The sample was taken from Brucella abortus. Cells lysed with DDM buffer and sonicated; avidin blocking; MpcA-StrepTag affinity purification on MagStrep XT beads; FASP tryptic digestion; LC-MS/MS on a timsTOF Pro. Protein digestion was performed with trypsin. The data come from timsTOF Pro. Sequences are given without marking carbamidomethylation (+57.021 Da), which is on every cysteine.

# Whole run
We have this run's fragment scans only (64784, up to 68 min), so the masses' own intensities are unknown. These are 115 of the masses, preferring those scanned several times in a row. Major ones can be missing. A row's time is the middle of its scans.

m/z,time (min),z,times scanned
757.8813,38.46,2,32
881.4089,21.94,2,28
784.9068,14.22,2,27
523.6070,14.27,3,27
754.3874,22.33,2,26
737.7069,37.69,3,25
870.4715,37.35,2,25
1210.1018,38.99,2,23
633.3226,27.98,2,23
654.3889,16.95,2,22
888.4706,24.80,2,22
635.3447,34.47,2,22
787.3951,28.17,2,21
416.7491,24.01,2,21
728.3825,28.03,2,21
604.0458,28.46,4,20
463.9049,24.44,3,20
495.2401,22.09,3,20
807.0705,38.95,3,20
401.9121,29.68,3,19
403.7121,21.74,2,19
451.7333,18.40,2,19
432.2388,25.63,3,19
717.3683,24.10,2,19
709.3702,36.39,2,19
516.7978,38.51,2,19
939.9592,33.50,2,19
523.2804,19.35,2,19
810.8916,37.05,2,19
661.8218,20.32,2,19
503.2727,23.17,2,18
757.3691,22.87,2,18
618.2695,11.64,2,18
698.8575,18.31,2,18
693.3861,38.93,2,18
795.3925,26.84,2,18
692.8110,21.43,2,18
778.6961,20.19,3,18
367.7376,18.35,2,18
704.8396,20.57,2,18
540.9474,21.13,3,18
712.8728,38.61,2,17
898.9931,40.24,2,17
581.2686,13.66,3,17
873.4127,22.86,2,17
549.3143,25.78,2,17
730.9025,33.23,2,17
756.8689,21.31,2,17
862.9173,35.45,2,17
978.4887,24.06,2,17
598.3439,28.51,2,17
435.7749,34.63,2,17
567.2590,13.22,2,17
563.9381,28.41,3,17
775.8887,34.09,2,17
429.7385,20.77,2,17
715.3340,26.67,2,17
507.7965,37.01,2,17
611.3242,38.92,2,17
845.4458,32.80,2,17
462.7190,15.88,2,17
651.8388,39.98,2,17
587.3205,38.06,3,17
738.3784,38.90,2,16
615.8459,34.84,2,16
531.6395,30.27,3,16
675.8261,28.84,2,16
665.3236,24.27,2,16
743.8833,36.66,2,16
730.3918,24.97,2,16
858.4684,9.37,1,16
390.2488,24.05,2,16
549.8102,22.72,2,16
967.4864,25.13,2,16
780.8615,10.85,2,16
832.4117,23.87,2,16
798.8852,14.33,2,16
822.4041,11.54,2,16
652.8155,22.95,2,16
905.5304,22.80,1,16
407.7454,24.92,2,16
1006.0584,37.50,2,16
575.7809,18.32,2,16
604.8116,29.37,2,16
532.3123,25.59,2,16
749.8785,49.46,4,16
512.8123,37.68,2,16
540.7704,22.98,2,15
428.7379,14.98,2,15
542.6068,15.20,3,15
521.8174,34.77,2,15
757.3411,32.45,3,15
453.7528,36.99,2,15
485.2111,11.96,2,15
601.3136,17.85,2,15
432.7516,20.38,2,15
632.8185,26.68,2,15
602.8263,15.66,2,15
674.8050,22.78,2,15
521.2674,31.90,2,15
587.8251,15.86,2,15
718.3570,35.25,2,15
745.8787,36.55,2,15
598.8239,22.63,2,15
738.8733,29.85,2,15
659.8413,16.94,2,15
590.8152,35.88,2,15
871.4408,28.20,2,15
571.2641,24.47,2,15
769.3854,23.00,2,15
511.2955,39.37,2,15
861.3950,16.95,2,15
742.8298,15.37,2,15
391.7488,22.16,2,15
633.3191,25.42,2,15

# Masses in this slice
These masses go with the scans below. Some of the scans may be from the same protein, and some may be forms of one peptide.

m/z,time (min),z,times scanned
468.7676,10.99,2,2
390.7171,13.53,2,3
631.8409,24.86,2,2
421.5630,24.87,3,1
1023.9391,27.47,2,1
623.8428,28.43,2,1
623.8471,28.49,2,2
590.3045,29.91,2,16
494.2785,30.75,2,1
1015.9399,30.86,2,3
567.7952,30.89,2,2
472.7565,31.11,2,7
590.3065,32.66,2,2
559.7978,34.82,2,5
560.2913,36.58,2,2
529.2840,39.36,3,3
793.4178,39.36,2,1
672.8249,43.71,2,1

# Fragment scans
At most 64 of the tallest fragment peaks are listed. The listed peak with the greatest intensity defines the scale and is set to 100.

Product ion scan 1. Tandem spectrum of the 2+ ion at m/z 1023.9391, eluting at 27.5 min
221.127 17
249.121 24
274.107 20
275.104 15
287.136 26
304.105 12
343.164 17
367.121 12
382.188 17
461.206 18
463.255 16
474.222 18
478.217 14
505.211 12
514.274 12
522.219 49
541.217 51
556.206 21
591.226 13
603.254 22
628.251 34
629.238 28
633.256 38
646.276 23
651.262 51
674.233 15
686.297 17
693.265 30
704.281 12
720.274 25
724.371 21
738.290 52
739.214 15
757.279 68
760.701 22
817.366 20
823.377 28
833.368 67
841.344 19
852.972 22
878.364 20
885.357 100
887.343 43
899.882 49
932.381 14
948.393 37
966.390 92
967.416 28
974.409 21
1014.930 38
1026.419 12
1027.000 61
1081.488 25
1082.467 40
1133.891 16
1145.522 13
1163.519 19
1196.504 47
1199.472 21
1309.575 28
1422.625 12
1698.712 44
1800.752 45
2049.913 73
Matches:
#1 TFTGDESIDPVQESCSM[+15.9949]K (prob. 0.99)
Matched peaks: y4+ = 541.217 | y5+ = 628.251 | y6+ = 757.279 | y7+ = 885.357 | y10+ = 1196.504 | y11+ = 1309.575 | y16++ = 899.882 | b2+ = 249.121 | b5+ = 522.219 | b6+ = 651.262 | b7+ = 738.290 | b9+ = 966.390 | y11-H2O++ = 646.276 | b6-H2O+ = 633.256 | b7-H2O+ = 720.274 | b8-H2O+ = 833.368 | b9-H2O+ = 948.393 | a2+ = 221.127 | p-H2O++ = 1014.930

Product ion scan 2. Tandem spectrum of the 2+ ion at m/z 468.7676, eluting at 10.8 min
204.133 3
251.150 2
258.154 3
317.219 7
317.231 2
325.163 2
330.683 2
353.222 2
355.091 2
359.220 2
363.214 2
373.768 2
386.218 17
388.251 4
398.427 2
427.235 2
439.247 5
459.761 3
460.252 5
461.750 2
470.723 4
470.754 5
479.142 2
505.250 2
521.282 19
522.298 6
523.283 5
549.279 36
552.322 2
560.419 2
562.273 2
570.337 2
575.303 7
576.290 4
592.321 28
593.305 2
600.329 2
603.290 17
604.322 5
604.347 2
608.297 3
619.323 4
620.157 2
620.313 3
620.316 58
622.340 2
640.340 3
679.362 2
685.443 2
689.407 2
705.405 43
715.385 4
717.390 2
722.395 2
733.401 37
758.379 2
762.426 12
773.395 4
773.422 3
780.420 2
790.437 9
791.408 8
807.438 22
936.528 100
Matches:
#1 RTQYALGK (prob. 0.99)
Matched peaks: y2+ = 204.133 | y3+ = 317.219 | y4+ = 388.251 | y7+ = 780.420 | b2+ = 258.154 | b3+ = 386.218 | b4+ = 549.279 | b5+ = 620.316 | b6+ = 733.401 | y7-H2O+ = 762.426 | b5-NH3+ = 603.290 | b6-H2O+ = 715.385 | b7-NH3+ = 773.395 | a4+ = 521.282 | a5+ = 592.321 | a6+ = 705.405 | p-H2O++ = 459.761 | p-NH3++ = 460.252 | p+ = 936.528

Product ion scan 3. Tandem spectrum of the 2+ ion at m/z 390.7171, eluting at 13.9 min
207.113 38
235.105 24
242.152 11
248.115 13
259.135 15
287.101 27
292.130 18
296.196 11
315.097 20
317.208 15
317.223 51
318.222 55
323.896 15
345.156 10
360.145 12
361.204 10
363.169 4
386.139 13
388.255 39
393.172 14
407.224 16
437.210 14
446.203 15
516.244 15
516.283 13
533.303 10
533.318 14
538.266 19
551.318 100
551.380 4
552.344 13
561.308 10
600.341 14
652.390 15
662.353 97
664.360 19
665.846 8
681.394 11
Relative to scan 2, this peptide measures about 156.10 Da lighter. Recurring here: that scan's y3+ and y4+. Shifted by that mass: scan 2's b4+ to 393.172 (b3+ here).
Matches:
#1 TQYALGK (prob. 0.85)
Matched peaks: y3+ = 317.223 | y4+ = 388.255 | y5+ = 551.318 | b3+ = 393.172 | y6-NH3+ = 662.353 | b4-H2O+ = 446.203 | int. ALG = 242.152 | int. QYA = 363.169

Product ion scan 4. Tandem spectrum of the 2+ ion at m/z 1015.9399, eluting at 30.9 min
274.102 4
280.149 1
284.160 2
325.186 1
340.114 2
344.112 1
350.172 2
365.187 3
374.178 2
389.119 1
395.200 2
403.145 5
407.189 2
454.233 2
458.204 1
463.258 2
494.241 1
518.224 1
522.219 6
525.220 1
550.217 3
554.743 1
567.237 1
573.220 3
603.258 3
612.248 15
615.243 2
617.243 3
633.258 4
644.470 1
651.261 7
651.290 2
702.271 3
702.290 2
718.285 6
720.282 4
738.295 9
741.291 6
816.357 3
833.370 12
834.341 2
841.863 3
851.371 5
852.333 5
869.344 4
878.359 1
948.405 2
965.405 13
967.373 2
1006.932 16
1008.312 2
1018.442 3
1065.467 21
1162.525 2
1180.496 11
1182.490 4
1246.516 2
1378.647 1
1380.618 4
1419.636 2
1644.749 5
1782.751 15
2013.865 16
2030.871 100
Against scan 1, this peptide measures about 16.00 Da lighter. The peaks in common include scan 1's b5+, b6+ and b7+. Moved by the same mass: scan 1's y4+ to 525.220, y5+ to 612.248, y6+ to 741.291, y7+ to 869.344, y10+ to 1180.496.
Matches:
#1 TFTGDESIDPVQESCSMK (prob. 0.99)
Matched peaks: y3+ = 365.187 | y4+ = 525.220 | y5+ = 612.248 | y6+ = 741.291 | y7+ = 869.344 | y9+ = 1065.467 | y10+ = 1180.496 | y12+ = 1380.618 | y16+ = 1782.751 | y17++ = 965.405 | b3+ = 350.172 | b4+ = 407.189 | b5+ = 522.219 | b6+ = 651.261 | b7+ = 738.295 | b8+ = 851.371 | b11+ = 1162.525 | b13+ = 1419.636 | y7-NH3+ = 852.333 | b6-H2O+ = 633.258 | b7-H2O+ = 720.282 | b8-H2O+ = 833.370 | b9-H2O+ = 948.405 | p-H2O++ = 1006.932 | p+ = 2030.871 | int. TGD = 274.102 | int. PVQ = 325.186 | int. TGDE = 403.145

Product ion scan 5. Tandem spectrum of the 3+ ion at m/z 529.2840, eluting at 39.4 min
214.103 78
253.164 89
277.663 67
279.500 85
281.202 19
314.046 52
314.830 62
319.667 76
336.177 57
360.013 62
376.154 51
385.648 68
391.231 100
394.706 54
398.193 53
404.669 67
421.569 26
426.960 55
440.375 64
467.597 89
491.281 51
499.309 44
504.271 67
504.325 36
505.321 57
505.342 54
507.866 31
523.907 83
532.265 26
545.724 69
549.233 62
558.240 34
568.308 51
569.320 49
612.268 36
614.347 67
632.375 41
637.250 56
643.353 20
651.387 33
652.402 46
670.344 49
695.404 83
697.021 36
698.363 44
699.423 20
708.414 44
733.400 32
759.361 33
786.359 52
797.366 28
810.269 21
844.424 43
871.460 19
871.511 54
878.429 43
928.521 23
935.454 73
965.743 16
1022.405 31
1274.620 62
Matches:
#1 IKADGTEYGFLPFK (prob. 0.90)
Matched peaks: y3+ = 391.231 | y4+ = 504.325 | y5+ = 651.387 | y6+ = 708.414 | y7+ = 871.460 | b8+ = 878.429 | b9+ = 935.454 | b6-H2O+ = 568.308 | b12-H2O+ = 1274.620

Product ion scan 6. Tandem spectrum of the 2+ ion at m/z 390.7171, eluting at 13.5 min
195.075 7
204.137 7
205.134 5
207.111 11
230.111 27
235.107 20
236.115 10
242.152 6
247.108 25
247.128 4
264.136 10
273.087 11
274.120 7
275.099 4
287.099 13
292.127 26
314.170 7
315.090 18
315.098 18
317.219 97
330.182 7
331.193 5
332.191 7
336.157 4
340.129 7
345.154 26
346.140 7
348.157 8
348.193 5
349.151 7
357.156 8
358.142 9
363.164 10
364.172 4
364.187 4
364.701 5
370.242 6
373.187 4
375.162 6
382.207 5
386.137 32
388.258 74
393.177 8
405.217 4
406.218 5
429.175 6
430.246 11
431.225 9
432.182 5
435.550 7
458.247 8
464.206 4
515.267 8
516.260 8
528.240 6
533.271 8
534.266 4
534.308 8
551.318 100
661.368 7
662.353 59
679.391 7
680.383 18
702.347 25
The same precursor as scan 3 and at about the same time. The peaks in common include scan 3's b3+, y3+, y4+ and y5+.
Matches:
#1 TQYALGK (prob. 0.99)
Matched peaks: y2+ = 204.137 | y3+ = 317.219 | y4+ = 388.258 | y5+ = 551.318 | y6+ = 679.391 | b2+ = 230.111 | b3+ = 393.177 | b4+ = 464.206 | y6-NH3+ = 662.353 | b3-H2O+ = 375.162 | p-NH3++ = 382.207 | int. YA-CO = 207.111 | int. YA = 235.107 | int. ALG = 242.152 | int. YAL = 348.193 | int. QYA = 363.164 | int. YALG = 405.217

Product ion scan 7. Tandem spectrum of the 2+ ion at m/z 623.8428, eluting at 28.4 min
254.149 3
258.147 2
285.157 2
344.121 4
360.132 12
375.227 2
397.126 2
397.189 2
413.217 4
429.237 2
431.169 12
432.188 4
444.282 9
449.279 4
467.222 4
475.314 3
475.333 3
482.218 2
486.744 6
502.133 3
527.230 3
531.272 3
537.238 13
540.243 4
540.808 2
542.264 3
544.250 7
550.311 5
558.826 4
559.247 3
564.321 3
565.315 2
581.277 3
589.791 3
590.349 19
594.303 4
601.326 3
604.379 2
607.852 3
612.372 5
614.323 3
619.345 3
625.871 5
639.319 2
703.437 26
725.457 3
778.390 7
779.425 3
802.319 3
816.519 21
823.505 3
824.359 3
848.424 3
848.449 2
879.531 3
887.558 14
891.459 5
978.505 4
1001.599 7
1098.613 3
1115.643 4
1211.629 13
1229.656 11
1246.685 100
Matches:
#1 MNNALLDSIKK (prob. 0.99)
Matched peaks: y5+ = 590.349 | y6+ = 703.437 | y7+ = 816.519 | y8+ = 887.558 | y8++ = 444.282 | y9+ = 1001.599 | y10+ = 1115.643 | b3+ = 360.132 | b4+ = 431.169 | b5+ = 544.250 | y10-NH3+ = 1098.613 | b5-NH3+ = 527.230 | b6-H2O+ = 639.319 | p+ = 1246.685 | int. NNAL = 413.217 | int. LLDS = 429.237

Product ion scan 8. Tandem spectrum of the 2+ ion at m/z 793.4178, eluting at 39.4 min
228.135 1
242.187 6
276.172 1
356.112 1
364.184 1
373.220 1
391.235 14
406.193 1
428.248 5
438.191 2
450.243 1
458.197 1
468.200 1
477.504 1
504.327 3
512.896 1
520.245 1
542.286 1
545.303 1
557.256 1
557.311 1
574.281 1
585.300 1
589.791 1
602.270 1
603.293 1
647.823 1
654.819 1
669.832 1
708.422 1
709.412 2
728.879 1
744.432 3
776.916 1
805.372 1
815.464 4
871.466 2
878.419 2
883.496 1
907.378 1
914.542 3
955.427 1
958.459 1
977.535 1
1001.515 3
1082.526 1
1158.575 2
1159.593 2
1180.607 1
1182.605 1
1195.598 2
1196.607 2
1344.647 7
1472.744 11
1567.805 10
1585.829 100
The same neutral mass as scan 5, at another charge and at about the same time. Recurring here: that scan's b8+, y3+, y4+, y6+ and y7+.
Matches:
#1 IKADGTEYGFLPFK (prob. 0.99)
Matched peaks: y3+ = 391.235 | y4+ = 504.327 | y6+ = 708.422 | y7+ = 871.466 | y10+ = 1158.575 | y12+ = 1344.647 | y13+ = 1472.744 | b2+ = 242.187 | b4+ = 428.248 | b8+ = 878.419 | b10+ = 1082.526 | b11+ = 1195.598 | y2-H2O+ = 276.172 | y9-H2O++ = 542.286 | b11-NH3++ = 589.791 | p+ = 1585.829 | b11+ 13C = 1196.607

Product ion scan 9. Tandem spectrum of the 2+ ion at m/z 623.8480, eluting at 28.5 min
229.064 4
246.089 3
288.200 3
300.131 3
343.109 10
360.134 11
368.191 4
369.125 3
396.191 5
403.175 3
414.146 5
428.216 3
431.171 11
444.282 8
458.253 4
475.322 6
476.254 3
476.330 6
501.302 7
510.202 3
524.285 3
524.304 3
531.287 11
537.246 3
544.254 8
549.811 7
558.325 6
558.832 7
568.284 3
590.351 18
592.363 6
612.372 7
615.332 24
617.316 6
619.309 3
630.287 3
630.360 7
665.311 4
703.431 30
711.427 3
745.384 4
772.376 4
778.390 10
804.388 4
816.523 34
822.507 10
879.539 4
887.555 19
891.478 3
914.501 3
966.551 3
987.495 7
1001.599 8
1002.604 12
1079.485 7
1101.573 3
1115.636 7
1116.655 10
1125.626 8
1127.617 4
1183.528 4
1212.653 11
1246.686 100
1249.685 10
Same precursor as scan 7 and at about the same time. The peaks in common include scan 7's b5+, y5+, y6+, y7+, y8+, y8++, y9+ and y10+.
Matches:
#1 MNNALLDSIKK (prob. 0.99)
Matched peaks: y4+ = 475.322 | y5+ = 590.351 | y6+ = 703.431 | y7+ = 816.523 | y8+ = 887.555 | y8++ = 444.282 | y9+ = 1001.599 | y9++ = 501.302 | y10+ = 1115.636 | y10++ = 558.325 | b2+ = 246.089 | b3+ = 360.134 | b4+ = 431.171 | b5+ = 544.254 | y10-NH3++ = 549.811 | b2-NH3+ = 229.064 | b3-NH3+ = 343.109 | b4-NH3+ = 414.146 | a4+ = 403.175 | p-NH3++ = 615.332 | p+ = 1246.686 | int. NNA = 300.131

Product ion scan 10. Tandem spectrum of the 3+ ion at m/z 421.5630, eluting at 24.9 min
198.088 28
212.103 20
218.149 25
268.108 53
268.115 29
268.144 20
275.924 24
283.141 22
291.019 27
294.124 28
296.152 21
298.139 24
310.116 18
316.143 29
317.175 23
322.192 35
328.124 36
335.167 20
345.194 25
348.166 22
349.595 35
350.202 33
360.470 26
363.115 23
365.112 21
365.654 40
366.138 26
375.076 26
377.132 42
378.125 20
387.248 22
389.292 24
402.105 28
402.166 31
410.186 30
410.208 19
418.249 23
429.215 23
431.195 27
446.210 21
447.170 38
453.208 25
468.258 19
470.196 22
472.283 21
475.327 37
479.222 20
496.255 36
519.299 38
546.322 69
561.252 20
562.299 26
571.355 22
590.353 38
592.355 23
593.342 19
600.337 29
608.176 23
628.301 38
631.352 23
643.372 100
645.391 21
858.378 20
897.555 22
Matches:
#1 M[+15.9949]NNALLDSIKK (prob. 0.90)
Matched peaks: y4+ = 475.327 | y5+ = 590.353 | b4+ = 447.170 | b2-CH4SO+ = 198.088 | b5-CH4SO+ = 496.255 | b8-NH3+ = 858.378

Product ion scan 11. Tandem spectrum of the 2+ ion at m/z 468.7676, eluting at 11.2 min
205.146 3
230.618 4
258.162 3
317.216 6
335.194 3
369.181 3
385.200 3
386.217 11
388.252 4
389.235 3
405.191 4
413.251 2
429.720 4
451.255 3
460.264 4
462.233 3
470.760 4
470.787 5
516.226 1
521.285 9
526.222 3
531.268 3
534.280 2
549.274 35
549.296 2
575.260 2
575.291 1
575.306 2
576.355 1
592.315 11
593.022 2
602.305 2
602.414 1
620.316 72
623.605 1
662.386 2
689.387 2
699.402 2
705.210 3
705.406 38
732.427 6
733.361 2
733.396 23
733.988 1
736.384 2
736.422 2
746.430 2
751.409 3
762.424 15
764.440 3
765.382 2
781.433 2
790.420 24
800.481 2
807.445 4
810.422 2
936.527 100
The same precursor as scan 2 and at about the same time. The peaks in common include scan 2's b3+, b4+, b5+, b6+, y3+ and y4+.
Matches:
#1 RTQYALGK (prob. 0.99)
Matched peaks: y3+ = 317.216 | y4+ = 388.252 | b3+ = 386.217 | b4+ = 549.274 | b5+ = 620.316 | b6+ = 733.396 | b7+ = 790.420 | y7-H2O+ = 762.424 | b3-NH3+ = 369.181 | b4-H2O+ = 531.268 | b5-H2O+ = 602.305 | a4+ = 521.285 | a5+ = 592.315 | a6+ = 705.406 | p+ = 936.527

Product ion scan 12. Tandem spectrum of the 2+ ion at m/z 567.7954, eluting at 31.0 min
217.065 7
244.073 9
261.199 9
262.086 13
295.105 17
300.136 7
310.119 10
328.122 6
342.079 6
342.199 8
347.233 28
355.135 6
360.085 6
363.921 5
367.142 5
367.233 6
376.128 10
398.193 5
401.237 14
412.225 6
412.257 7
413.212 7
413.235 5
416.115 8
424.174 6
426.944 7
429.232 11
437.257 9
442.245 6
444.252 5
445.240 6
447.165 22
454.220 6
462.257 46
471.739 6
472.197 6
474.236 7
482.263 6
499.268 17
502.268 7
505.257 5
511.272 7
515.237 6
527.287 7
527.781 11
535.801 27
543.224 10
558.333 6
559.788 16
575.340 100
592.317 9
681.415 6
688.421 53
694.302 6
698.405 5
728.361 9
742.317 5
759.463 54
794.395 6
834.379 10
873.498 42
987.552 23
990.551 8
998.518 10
Relative to scan 10, the neutral mass is about 128.09 Da lighter. Recurring here: scan 10's b4+. Shifted by that mass: scan 10's y4+ to 347.233 (y3+ here), y5+ to 462.257 (y4+ here).
Matches:
#1 M[+15.9949]NNALLDSIK (prob. 0.99)
Matched peaks: y3+ = 347.233 | y4+ = 462.257 | y5+ = 575.340 | y6+ = 688.421 | y7+ = 759.463 | y8+ = 873.498 | y8++ = 437.257 | y9+ = 987.552 | b2+ = 262.086 | b3+ = 376.128 | b4+ = 447.165 | y4-H2O+ = 444.252 | b2-H2O+ = 244.073 | b5-NH3+ = 543.224 | int. LLD = 342.199 | int. NALL = 412.257 | int. NNAL = 413.212 | int. LLDS = 429.232

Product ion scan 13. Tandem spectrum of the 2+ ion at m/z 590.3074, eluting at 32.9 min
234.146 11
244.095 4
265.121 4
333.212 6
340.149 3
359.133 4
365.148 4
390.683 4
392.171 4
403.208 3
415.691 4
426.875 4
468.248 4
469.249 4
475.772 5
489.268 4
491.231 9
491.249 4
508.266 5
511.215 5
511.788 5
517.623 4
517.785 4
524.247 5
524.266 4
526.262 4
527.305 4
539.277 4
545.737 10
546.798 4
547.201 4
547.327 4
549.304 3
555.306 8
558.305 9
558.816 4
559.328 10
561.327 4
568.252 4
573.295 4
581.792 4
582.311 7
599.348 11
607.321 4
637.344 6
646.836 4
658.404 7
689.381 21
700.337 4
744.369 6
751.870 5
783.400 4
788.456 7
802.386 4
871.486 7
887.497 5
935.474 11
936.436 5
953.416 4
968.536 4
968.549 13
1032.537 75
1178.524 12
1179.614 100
Matches:
#1 FPM[+15.9949]VVQEVSK (prob. 0.99)
Matched peaks: y2+ = 234.146 | y3+ = 333.212 | y6+ = 689.381 | y7+ = 788.456 | y8+ = 935.474 | y8++ = 468.248 | y9+ = 1032.537 | b3+ = 392.171 | b4+ = 491.231 | y5-NH3+ = 573.295 | y8-CH4SO+ = 871.486 | y9-CH4SO+ = 968.536 | y9-NH3++ = 508.266 | b6-H2O+ = 700.337 | b7-CH4SO+ = 783.400 | p-CH4SO++ = 558.305 | p-NH3++ = 581.792 | p+ = 1179.614

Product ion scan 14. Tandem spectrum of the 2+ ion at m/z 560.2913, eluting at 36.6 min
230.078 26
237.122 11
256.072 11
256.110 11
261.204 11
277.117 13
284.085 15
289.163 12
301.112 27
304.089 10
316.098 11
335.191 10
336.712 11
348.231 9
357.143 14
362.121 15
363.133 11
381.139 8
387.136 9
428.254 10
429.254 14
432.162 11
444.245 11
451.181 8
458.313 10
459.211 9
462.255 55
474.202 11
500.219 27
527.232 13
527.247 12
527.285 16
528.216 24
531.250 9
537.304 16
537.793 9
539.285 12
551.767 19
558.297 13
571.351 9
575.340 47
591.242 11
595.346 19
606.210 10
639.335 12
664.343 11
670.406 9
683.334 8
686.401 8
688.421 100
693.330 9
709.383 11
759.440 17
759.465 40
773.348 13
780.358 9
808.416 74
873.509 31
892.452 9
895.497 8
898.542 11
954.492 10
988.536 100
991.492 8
Compared with scan 12, the neutral mass is about 15.01 Da lighter. The peaks in common include that scan's y4+, y5+, y6+, y7+ and y8+. Moved by the same mass: that scan's b4+ to 432.162.
Matches:
#1 MN[+0.9840]NALLDSIK (prob. 0.98)
Matched peaks: y4+ = 462.255 | y5+ = 575.340 | y6+ = 688.421 | y7+ = 759.465 | y8+ = 873.509 | y9+ = 988.536 | b4+ = 432.162 | b7+ = 773.348 | y4-H2O+ = 444.245 | y6-H2O+ = 670.406 | y8-H2O++ = 428.254 | b5-H2O+ = 527.232 | b5-NH3+ = 528.216 | p-NH3++ = 551.767 | int. N[+0.9840]N = 230.078

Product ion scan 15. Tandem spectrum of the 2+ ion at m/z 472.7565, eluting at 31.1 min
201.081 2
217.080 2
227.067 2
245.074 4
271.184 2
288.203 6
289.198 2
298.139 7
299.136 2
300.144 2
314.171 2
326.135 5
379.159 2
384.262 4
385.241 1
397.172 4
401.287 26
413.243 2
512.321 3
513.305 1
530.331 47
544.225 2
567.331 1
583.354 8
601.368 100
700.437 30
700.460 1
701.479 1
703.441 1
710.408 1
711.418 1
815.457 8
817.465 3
Matches:
#1 EDVAELIR (prob. 0.99)
Matched peaks: y2+ = 288.203 | y3+ = 401.287 | y4+ = 530.331 | y5+ = 601.368 | y6+ = 700.437 | y7+ = 815.457 | b2+ = 245.074 | b5+ = 544.225 | y3-NH3+ = 384.262 | y4-H2O+ = 512.321 | y4-NH3+ = 513.305 | y5-H2O+ = 583.354 | b2-H2O+ = 227.067 | b3-H2O+ = 326.135 | b4-H2O+ = 397.172 | a2+ = 217.080 | int. AEL = 314.171

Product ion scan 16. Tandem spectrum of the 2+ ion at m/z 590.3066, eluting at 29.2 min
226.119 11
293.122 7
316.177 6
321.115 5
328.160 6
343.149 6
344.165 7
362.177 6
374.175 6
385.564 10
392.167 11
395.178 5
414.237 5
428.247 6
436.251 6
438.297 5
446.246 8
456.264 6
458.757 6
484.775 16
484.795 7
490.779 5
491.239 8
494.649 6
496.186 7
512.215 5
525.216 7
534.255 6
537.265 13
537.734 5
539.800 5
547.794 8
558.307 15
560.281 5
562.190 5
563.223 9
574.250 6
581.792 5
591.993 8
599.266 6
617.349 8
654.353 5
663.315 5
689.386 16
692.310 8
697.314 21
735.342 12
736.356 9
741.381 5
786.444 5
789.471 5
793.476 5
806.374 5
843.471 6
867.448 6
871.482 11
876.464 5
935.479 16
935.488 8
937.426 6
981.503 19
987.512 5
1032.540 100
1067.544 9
The same precursor as scan 13, but 4 min earlier. Recurring here: scan 13's b3+, b4+, y6+, y8+ and y9+.
Matches:
#1 FPM[+15.9949]VVQEVSK (prob. 0.90)
Matched peaks: y6+ = 689.386 | y8+ = 935.488 | y9+ = 1032.540 | b3+ = 392.167 | b4+ = 491.239 | p-CH4SO++ = 558.307 | p-NH3++ = 581.792 | int. PM[+15.9949]V = 344.165

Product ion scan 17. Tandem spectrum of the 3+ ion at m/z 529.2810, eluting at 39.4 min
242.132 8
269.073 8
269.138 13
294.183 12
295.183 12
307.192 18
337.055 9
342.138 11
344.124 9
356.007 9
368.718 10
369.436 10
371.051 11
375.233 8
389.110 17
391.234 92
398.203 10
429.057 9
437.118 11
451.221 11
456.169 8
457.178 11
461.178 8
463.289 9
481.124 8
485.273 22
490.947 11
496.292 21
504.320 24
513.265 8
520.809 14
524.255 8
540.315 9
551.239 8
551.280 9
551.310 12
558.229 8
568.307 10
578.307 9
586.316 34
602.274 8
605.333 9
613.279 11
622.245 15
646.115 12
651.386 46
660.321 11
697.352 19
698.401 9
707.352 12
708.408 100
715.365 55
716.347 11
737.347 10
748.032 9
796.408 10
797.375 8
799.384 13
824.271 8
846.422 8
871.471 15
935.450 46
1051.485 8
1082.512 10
The same neutral mass as scan 8, in a different charge state and at about the same time. The peaks in common include scan 8's b10+, y3+, y4+, y6+ and y7+.
Matches:
#1 IKADGTEYGFLPFK (prob. 0.99)
Matched peaks: y2+ = 294.183 | y3+ = 391.234 | y4+ = 504.320 | y5+ = 651.386 | y6+ = 708.408 | y7+ = 871.471 | y9++ = 551.280 | b5+ = 485.273 | b6+ = 586.316 | b7+ = 715.365 | b9+ = 935.450 | b10+ = 1082.512 | b6-H2O+ = 568.307 | b7-H2O+ = 697.352

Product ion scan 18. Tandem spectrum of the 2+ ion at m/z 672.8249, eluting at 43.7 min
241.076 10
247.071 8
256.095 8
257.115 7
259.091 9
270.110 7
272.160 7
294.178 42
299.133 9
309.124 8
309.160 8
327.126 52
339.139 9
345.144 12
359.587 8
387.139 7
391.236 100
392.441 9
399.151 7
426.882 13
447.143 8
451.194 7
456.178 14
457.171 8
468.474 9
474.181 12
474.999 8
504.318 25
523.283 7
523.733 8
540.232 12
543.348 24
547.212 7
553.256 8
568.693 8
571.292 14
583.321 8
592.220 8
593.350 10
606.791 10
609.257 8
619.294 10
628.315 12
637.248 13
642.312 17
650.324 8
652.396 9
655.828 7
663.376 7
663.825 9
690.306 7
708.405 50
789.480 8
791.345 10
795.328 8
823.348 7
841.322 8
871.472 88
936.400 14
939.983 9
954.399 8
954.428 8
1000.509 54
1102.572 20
Against scan 8, this peptide measures about 241.19 Da lighter. Shared peaks include scan 8's y3+, y4+, y6+ and y7+. Moved by the same mass: that scan's b8+ to 637.248 (b6+ here), b10+ to 841.322 (b8+ here), b11+ to 954.428 (b9+ here).
Matches:
#1 ADGTEYGFLPFK (prob. 0.99)
Matched peaks: y2+ = 294.178 | y3+ = 391.236 | y4+ = 504.318 | y6+ = 708.405 | y7+ = 871.472 | y8+ = 1000.509 | b4+ = 345.144 | b5+ = 474.181 | b6+ = 637.248 | b8+ = 841.322 | b9+ = 954.428 | y10-NH3++ = 571.292 | y11-H2O++ = 628.315 | b4-H2O+ = 327.126 | b5-H2O+ = 456.178 | b9-H2O+ = 936.400 | p-H2O++ = 663.825

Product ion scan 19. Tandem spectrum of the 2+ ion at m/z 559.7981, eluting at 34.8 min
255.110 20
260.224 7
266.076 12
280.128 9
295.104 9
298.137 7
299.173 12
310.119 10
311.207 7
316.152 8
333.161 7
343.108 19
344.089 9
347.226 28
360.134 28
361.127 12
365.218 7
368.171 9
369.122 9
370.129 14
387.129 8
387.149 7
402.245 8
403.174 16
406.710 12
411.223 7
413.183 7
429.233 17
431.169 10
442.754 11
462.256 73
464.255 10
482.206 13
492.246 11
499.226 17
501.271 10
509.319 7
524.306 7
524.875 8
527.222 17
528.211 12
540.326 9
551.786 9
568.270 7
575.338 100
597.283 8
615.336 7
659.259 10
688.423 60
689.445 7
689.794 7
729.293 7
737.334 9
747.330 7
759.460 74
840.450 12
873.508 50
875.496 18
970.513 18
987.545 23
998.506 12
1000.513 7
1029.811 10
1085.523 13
Against scan 14, the neutral mass is about 0.99 Da lighter. Recurring here: that scan's y4+, y5+, y6+, y7+ and y8+. Moved by the same mass: that scan's b4+ to 431.169, y9+ to 987.545.
Matches:
#1 MNNALLDSIK (prob. 0.99)
Matched peaks: y3+ = 347.226 | y4+ = 462.256 | y5+ = 575.338 | y6+ = 688.423 | y7+ = 759.460 | y8+ = 873.508 | y9+ = 987.545 | b3+ = 360.134 | b4+ = 431.169 | y9-NH3+ = 970.513 | b3-NH3+ = 343.108 | b5-NH3+ = 527.222 | a4+ = 403.174 | int. LDS-H2O = 298.137 | int. NAL = 299.173 | int. LDS = 316.152 | int. LLDS = 429.233

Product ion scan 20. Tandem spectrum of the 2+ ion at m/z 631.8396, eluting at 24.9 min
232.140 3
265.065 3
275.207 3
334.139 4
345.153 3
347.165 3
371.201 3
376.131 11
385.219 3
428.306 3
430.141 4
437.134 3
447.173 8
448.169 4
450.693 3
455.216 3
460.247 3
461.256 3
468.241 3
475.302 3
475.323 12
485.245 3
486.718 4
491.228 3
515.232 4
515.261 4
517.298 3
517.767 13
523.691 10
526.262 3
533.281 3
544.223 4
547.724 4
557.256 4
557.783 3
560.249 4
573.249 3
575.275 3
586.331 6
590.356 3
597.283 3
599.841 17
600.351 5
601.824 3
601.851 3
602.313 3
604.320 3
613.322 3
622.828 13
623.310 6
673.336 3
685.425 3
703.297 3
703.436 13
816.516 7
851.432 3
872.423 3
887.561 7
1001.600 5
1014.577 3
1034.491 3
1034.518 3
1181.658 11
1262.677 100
Same neutral mass as scan 10, in a different charge state and at about the same time. Shared peaks include that scan's b4+, y4+ and y5+.
Matches:
#1 M[+15.9949]NNALLDSIKK (prob. 0.99)
Matched peaks: y2+ = 275.207 | y4+ = 475.323 | y5+ = 590.356 | y6+ = 703.436 | y7+ = 816.516 | y8+ = 887.561 | y9+ = 1001.600 | b3+ = 376.131 | b4+ = 447.173 | b5+ = 560.249 | b6+ = 673.336 | y6-H2O+ = 685.425 | b4-NH3+ = 430.141 | p-CH4SO++ = 599.841 | p-H2O++ = 622.828 | p+ = 1262.677

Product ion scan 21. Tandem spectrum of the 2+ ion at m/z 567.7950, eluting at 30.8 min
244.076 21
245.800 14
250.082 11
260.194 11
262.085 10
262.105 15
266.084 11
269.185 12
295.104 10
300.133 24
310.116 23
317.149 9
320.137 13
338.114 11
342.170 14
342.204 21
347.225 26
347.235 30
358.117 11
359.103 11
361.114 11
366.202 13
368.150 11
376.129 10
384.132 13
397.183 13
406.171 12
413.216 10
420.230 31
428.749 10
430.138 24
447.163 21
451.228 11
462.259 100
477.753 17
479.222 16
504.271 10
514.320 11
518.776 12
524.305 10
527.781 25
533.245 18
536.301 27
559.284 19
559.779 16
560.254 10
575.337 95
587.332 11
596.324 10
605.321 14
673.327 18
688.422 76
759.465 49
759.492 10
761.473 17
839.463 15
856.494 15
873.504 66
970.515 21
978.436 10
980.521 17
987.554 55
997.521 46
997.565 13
Same precursor as scan 12 and at about the same time. Recurring here: that scan's b4+, y3+, y4+, y5+, y6+, y7+, y8+ and y9+.
Matches:
#1 M[+15.9949]NNALLDSIK (prob. 0.99)
Matched peaks: y2+ = 260.194 | y3+ = 347.225 | y4+ = 462.259 | y5+ = 575.337 | y6+ = 688.422 | y7+ = 759.465 | y8+ = 873.504 | y9+ = 987.554 | b2+ = 262.085 | b3+ = 376.129 | b4+ = 447.163 | b5+ = 560.254 | b6+ = 673.327 | y8-NH3+ = 856.494 | y8-NH3++ = 428.749 | y9-NH3+ = 970.515 | b2-H2O+ = 244.076 | b3-H2O+ = 358.117 | b3-NH3+ = 359.103 | b4-NH3+ = 430.138 | p-NH3++ = 559.284 | int. LLD = 342.204 | int. NNAL = 413.216

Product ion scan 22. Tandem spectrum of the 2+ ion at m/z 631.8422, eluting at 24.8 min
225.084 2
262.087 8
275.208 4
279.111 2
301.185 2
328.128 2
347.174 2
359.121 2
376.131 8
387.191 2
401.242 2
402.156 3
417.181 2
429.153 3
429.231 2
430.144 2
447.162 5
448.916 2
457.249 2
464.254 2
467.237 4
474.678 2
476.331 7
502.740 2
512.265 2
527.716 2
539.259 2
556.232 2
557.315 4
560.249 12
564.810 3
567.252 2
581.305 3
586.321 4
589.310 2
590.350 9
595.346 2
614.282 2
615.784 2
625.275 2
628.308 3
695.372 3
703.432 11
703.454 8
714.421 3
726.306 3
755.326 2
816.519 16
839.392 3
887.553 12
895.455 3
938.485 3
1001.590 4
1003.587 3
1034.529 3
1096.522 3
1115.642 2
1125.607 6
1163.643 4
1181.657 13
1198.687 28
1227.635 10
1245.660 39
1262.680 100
Same precursor as scan 20 and at about the same time. The peaks in common include scan 20's b4+, b5+, y2+, y5+, y6+, y7+, y8+ and y9+.
Matches:
#1 M[+15.9949]NNALLDSIKK (prob. 0.99)
Matched peaks: y2+ = 275.208 | y5+ = 590.350 | y6+ = 703.432 | y7+ = 816.519 | y8+ = 887.553 | y9+ = 1001.590 | y10+ = 1115.642 | b2+ = 262.087 | b3+ = 376.131 | b4+ = 447.162 | b5+ = 560.249 | b4-H2O+ = 429.153 | b4-NH3+ = 430.144 | p+ = 1262.680 | int. LLDS = 429.231

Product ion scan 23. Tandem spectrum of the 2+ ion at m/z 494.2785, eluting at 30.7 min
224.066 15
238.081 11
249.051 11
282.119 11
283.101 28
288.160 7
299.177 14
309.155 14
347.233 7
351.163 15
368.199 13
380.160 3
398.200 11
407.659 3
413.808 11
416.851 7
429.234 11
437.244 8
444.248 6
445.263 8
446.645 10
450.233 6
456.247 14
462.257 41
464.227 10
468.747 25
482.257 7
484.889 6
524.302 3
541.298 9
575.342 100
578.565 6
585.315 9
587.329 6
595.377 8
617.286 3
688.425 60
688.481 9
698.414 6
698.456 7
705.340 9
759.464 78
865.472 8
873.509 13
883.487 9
Relative to scan 19, the neutral mass is about 131.04 Da lighter. Recurring here: that scan's y3+, y4+, y5+, y6+, y7+ and y8+.
Matches:
#1 NNALLDSIK (prob. 0.99)
Matched peaks: y3+ = 347.233 | y4+ = 462.257 | y5+ = 575.342 | y6+ = 688.425 | y7+ = 759.464 | y8+ = 873.509 | y4-H2O+ = 444.248 | b3-H2O+ = 282.119 | b3-NH3+ = 283.101 | int. LLDS = 429.234

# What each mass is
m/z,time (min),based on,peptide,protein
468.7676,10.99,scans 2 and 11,RTQYALGK,Nitroreductase domain-containing protein (Q577Q3)
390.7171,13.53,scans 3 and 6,TQYALGK,Nitroreductase domain-containing protein (Q577Q3)
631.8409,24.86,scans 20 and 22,M[+15.9949]NNALLDSIKK,Nitroreductase domain-containing protein (Q577Q3)
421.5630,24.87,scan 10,M[+15.9949]NNALLDSIKK,Nitroreductase domain-containing protein (Q577Q3)
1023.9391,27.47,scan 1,TFTGDESIDPVQESCSM[+15.9949]K,BruAb2_0024
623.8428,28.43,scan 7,MNNALLDSIKK,Nitroreductase domain-containing protein (Q577Q3)
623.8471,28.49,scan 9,MNNALLDSIKK,Nitroreductase domain-containing protein (Q577Q3)
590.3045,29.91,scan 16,FPM[+15.9949]VVQEVSK,BruAb2_0024
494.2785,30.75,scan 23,NNALLDSIK,Nitroreductase domain-containing protein (Q577Q3)
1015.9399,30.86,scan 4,TFTGDESIDPVQESCSMK,BruAb2_0024
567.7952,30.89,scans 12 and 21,M[+15.9949]NNALLDSIK,Nitroreductase domain-containing protein (Q577Q3)
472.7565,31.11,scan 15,EDVAELIR,Nitroreductase domain-containing protein (Q577Q3)
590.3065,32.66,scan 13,FPM[+15.9949]VVQEVSK,BruAb2_0024
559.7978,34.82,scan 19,MNNALLDSIK,Nitroreductase domain-containing protein (Q577Q3)
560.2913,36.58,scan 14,MN[+0.9840]NALLDSIK,Nitroreductase domain-containing protein (Q577Q3)
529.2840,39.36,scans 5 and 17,IKADGTEYGFLPFK,BruAb2_0024
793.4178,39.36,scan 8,IKADGTEYGFLPFK,BruAb2_0024
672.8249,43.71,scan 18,ADGTEYGFLPFK,BruAb2_0024

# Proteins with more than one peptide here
- Scans 1, 4, 5, 8, 13, 16, 17 and 18: 4 peptides of Leu/Ile/Val-binding protein homolog 4 (BruAb2_0024, Q57A58). These scans cover residues 369-378 and 382-413 of its 416 residues.
- Scans 2, 3, 6, 7, 9, 10, 11, 12, 14, 15, 19, 20, 21, 22 and 23: 6 peptides of Nitroreductase domain-containing protein (BruAb2_0725, Q577Q3). These scans cover residues 1-11, 13-20 and 27-34 of its 199 residues.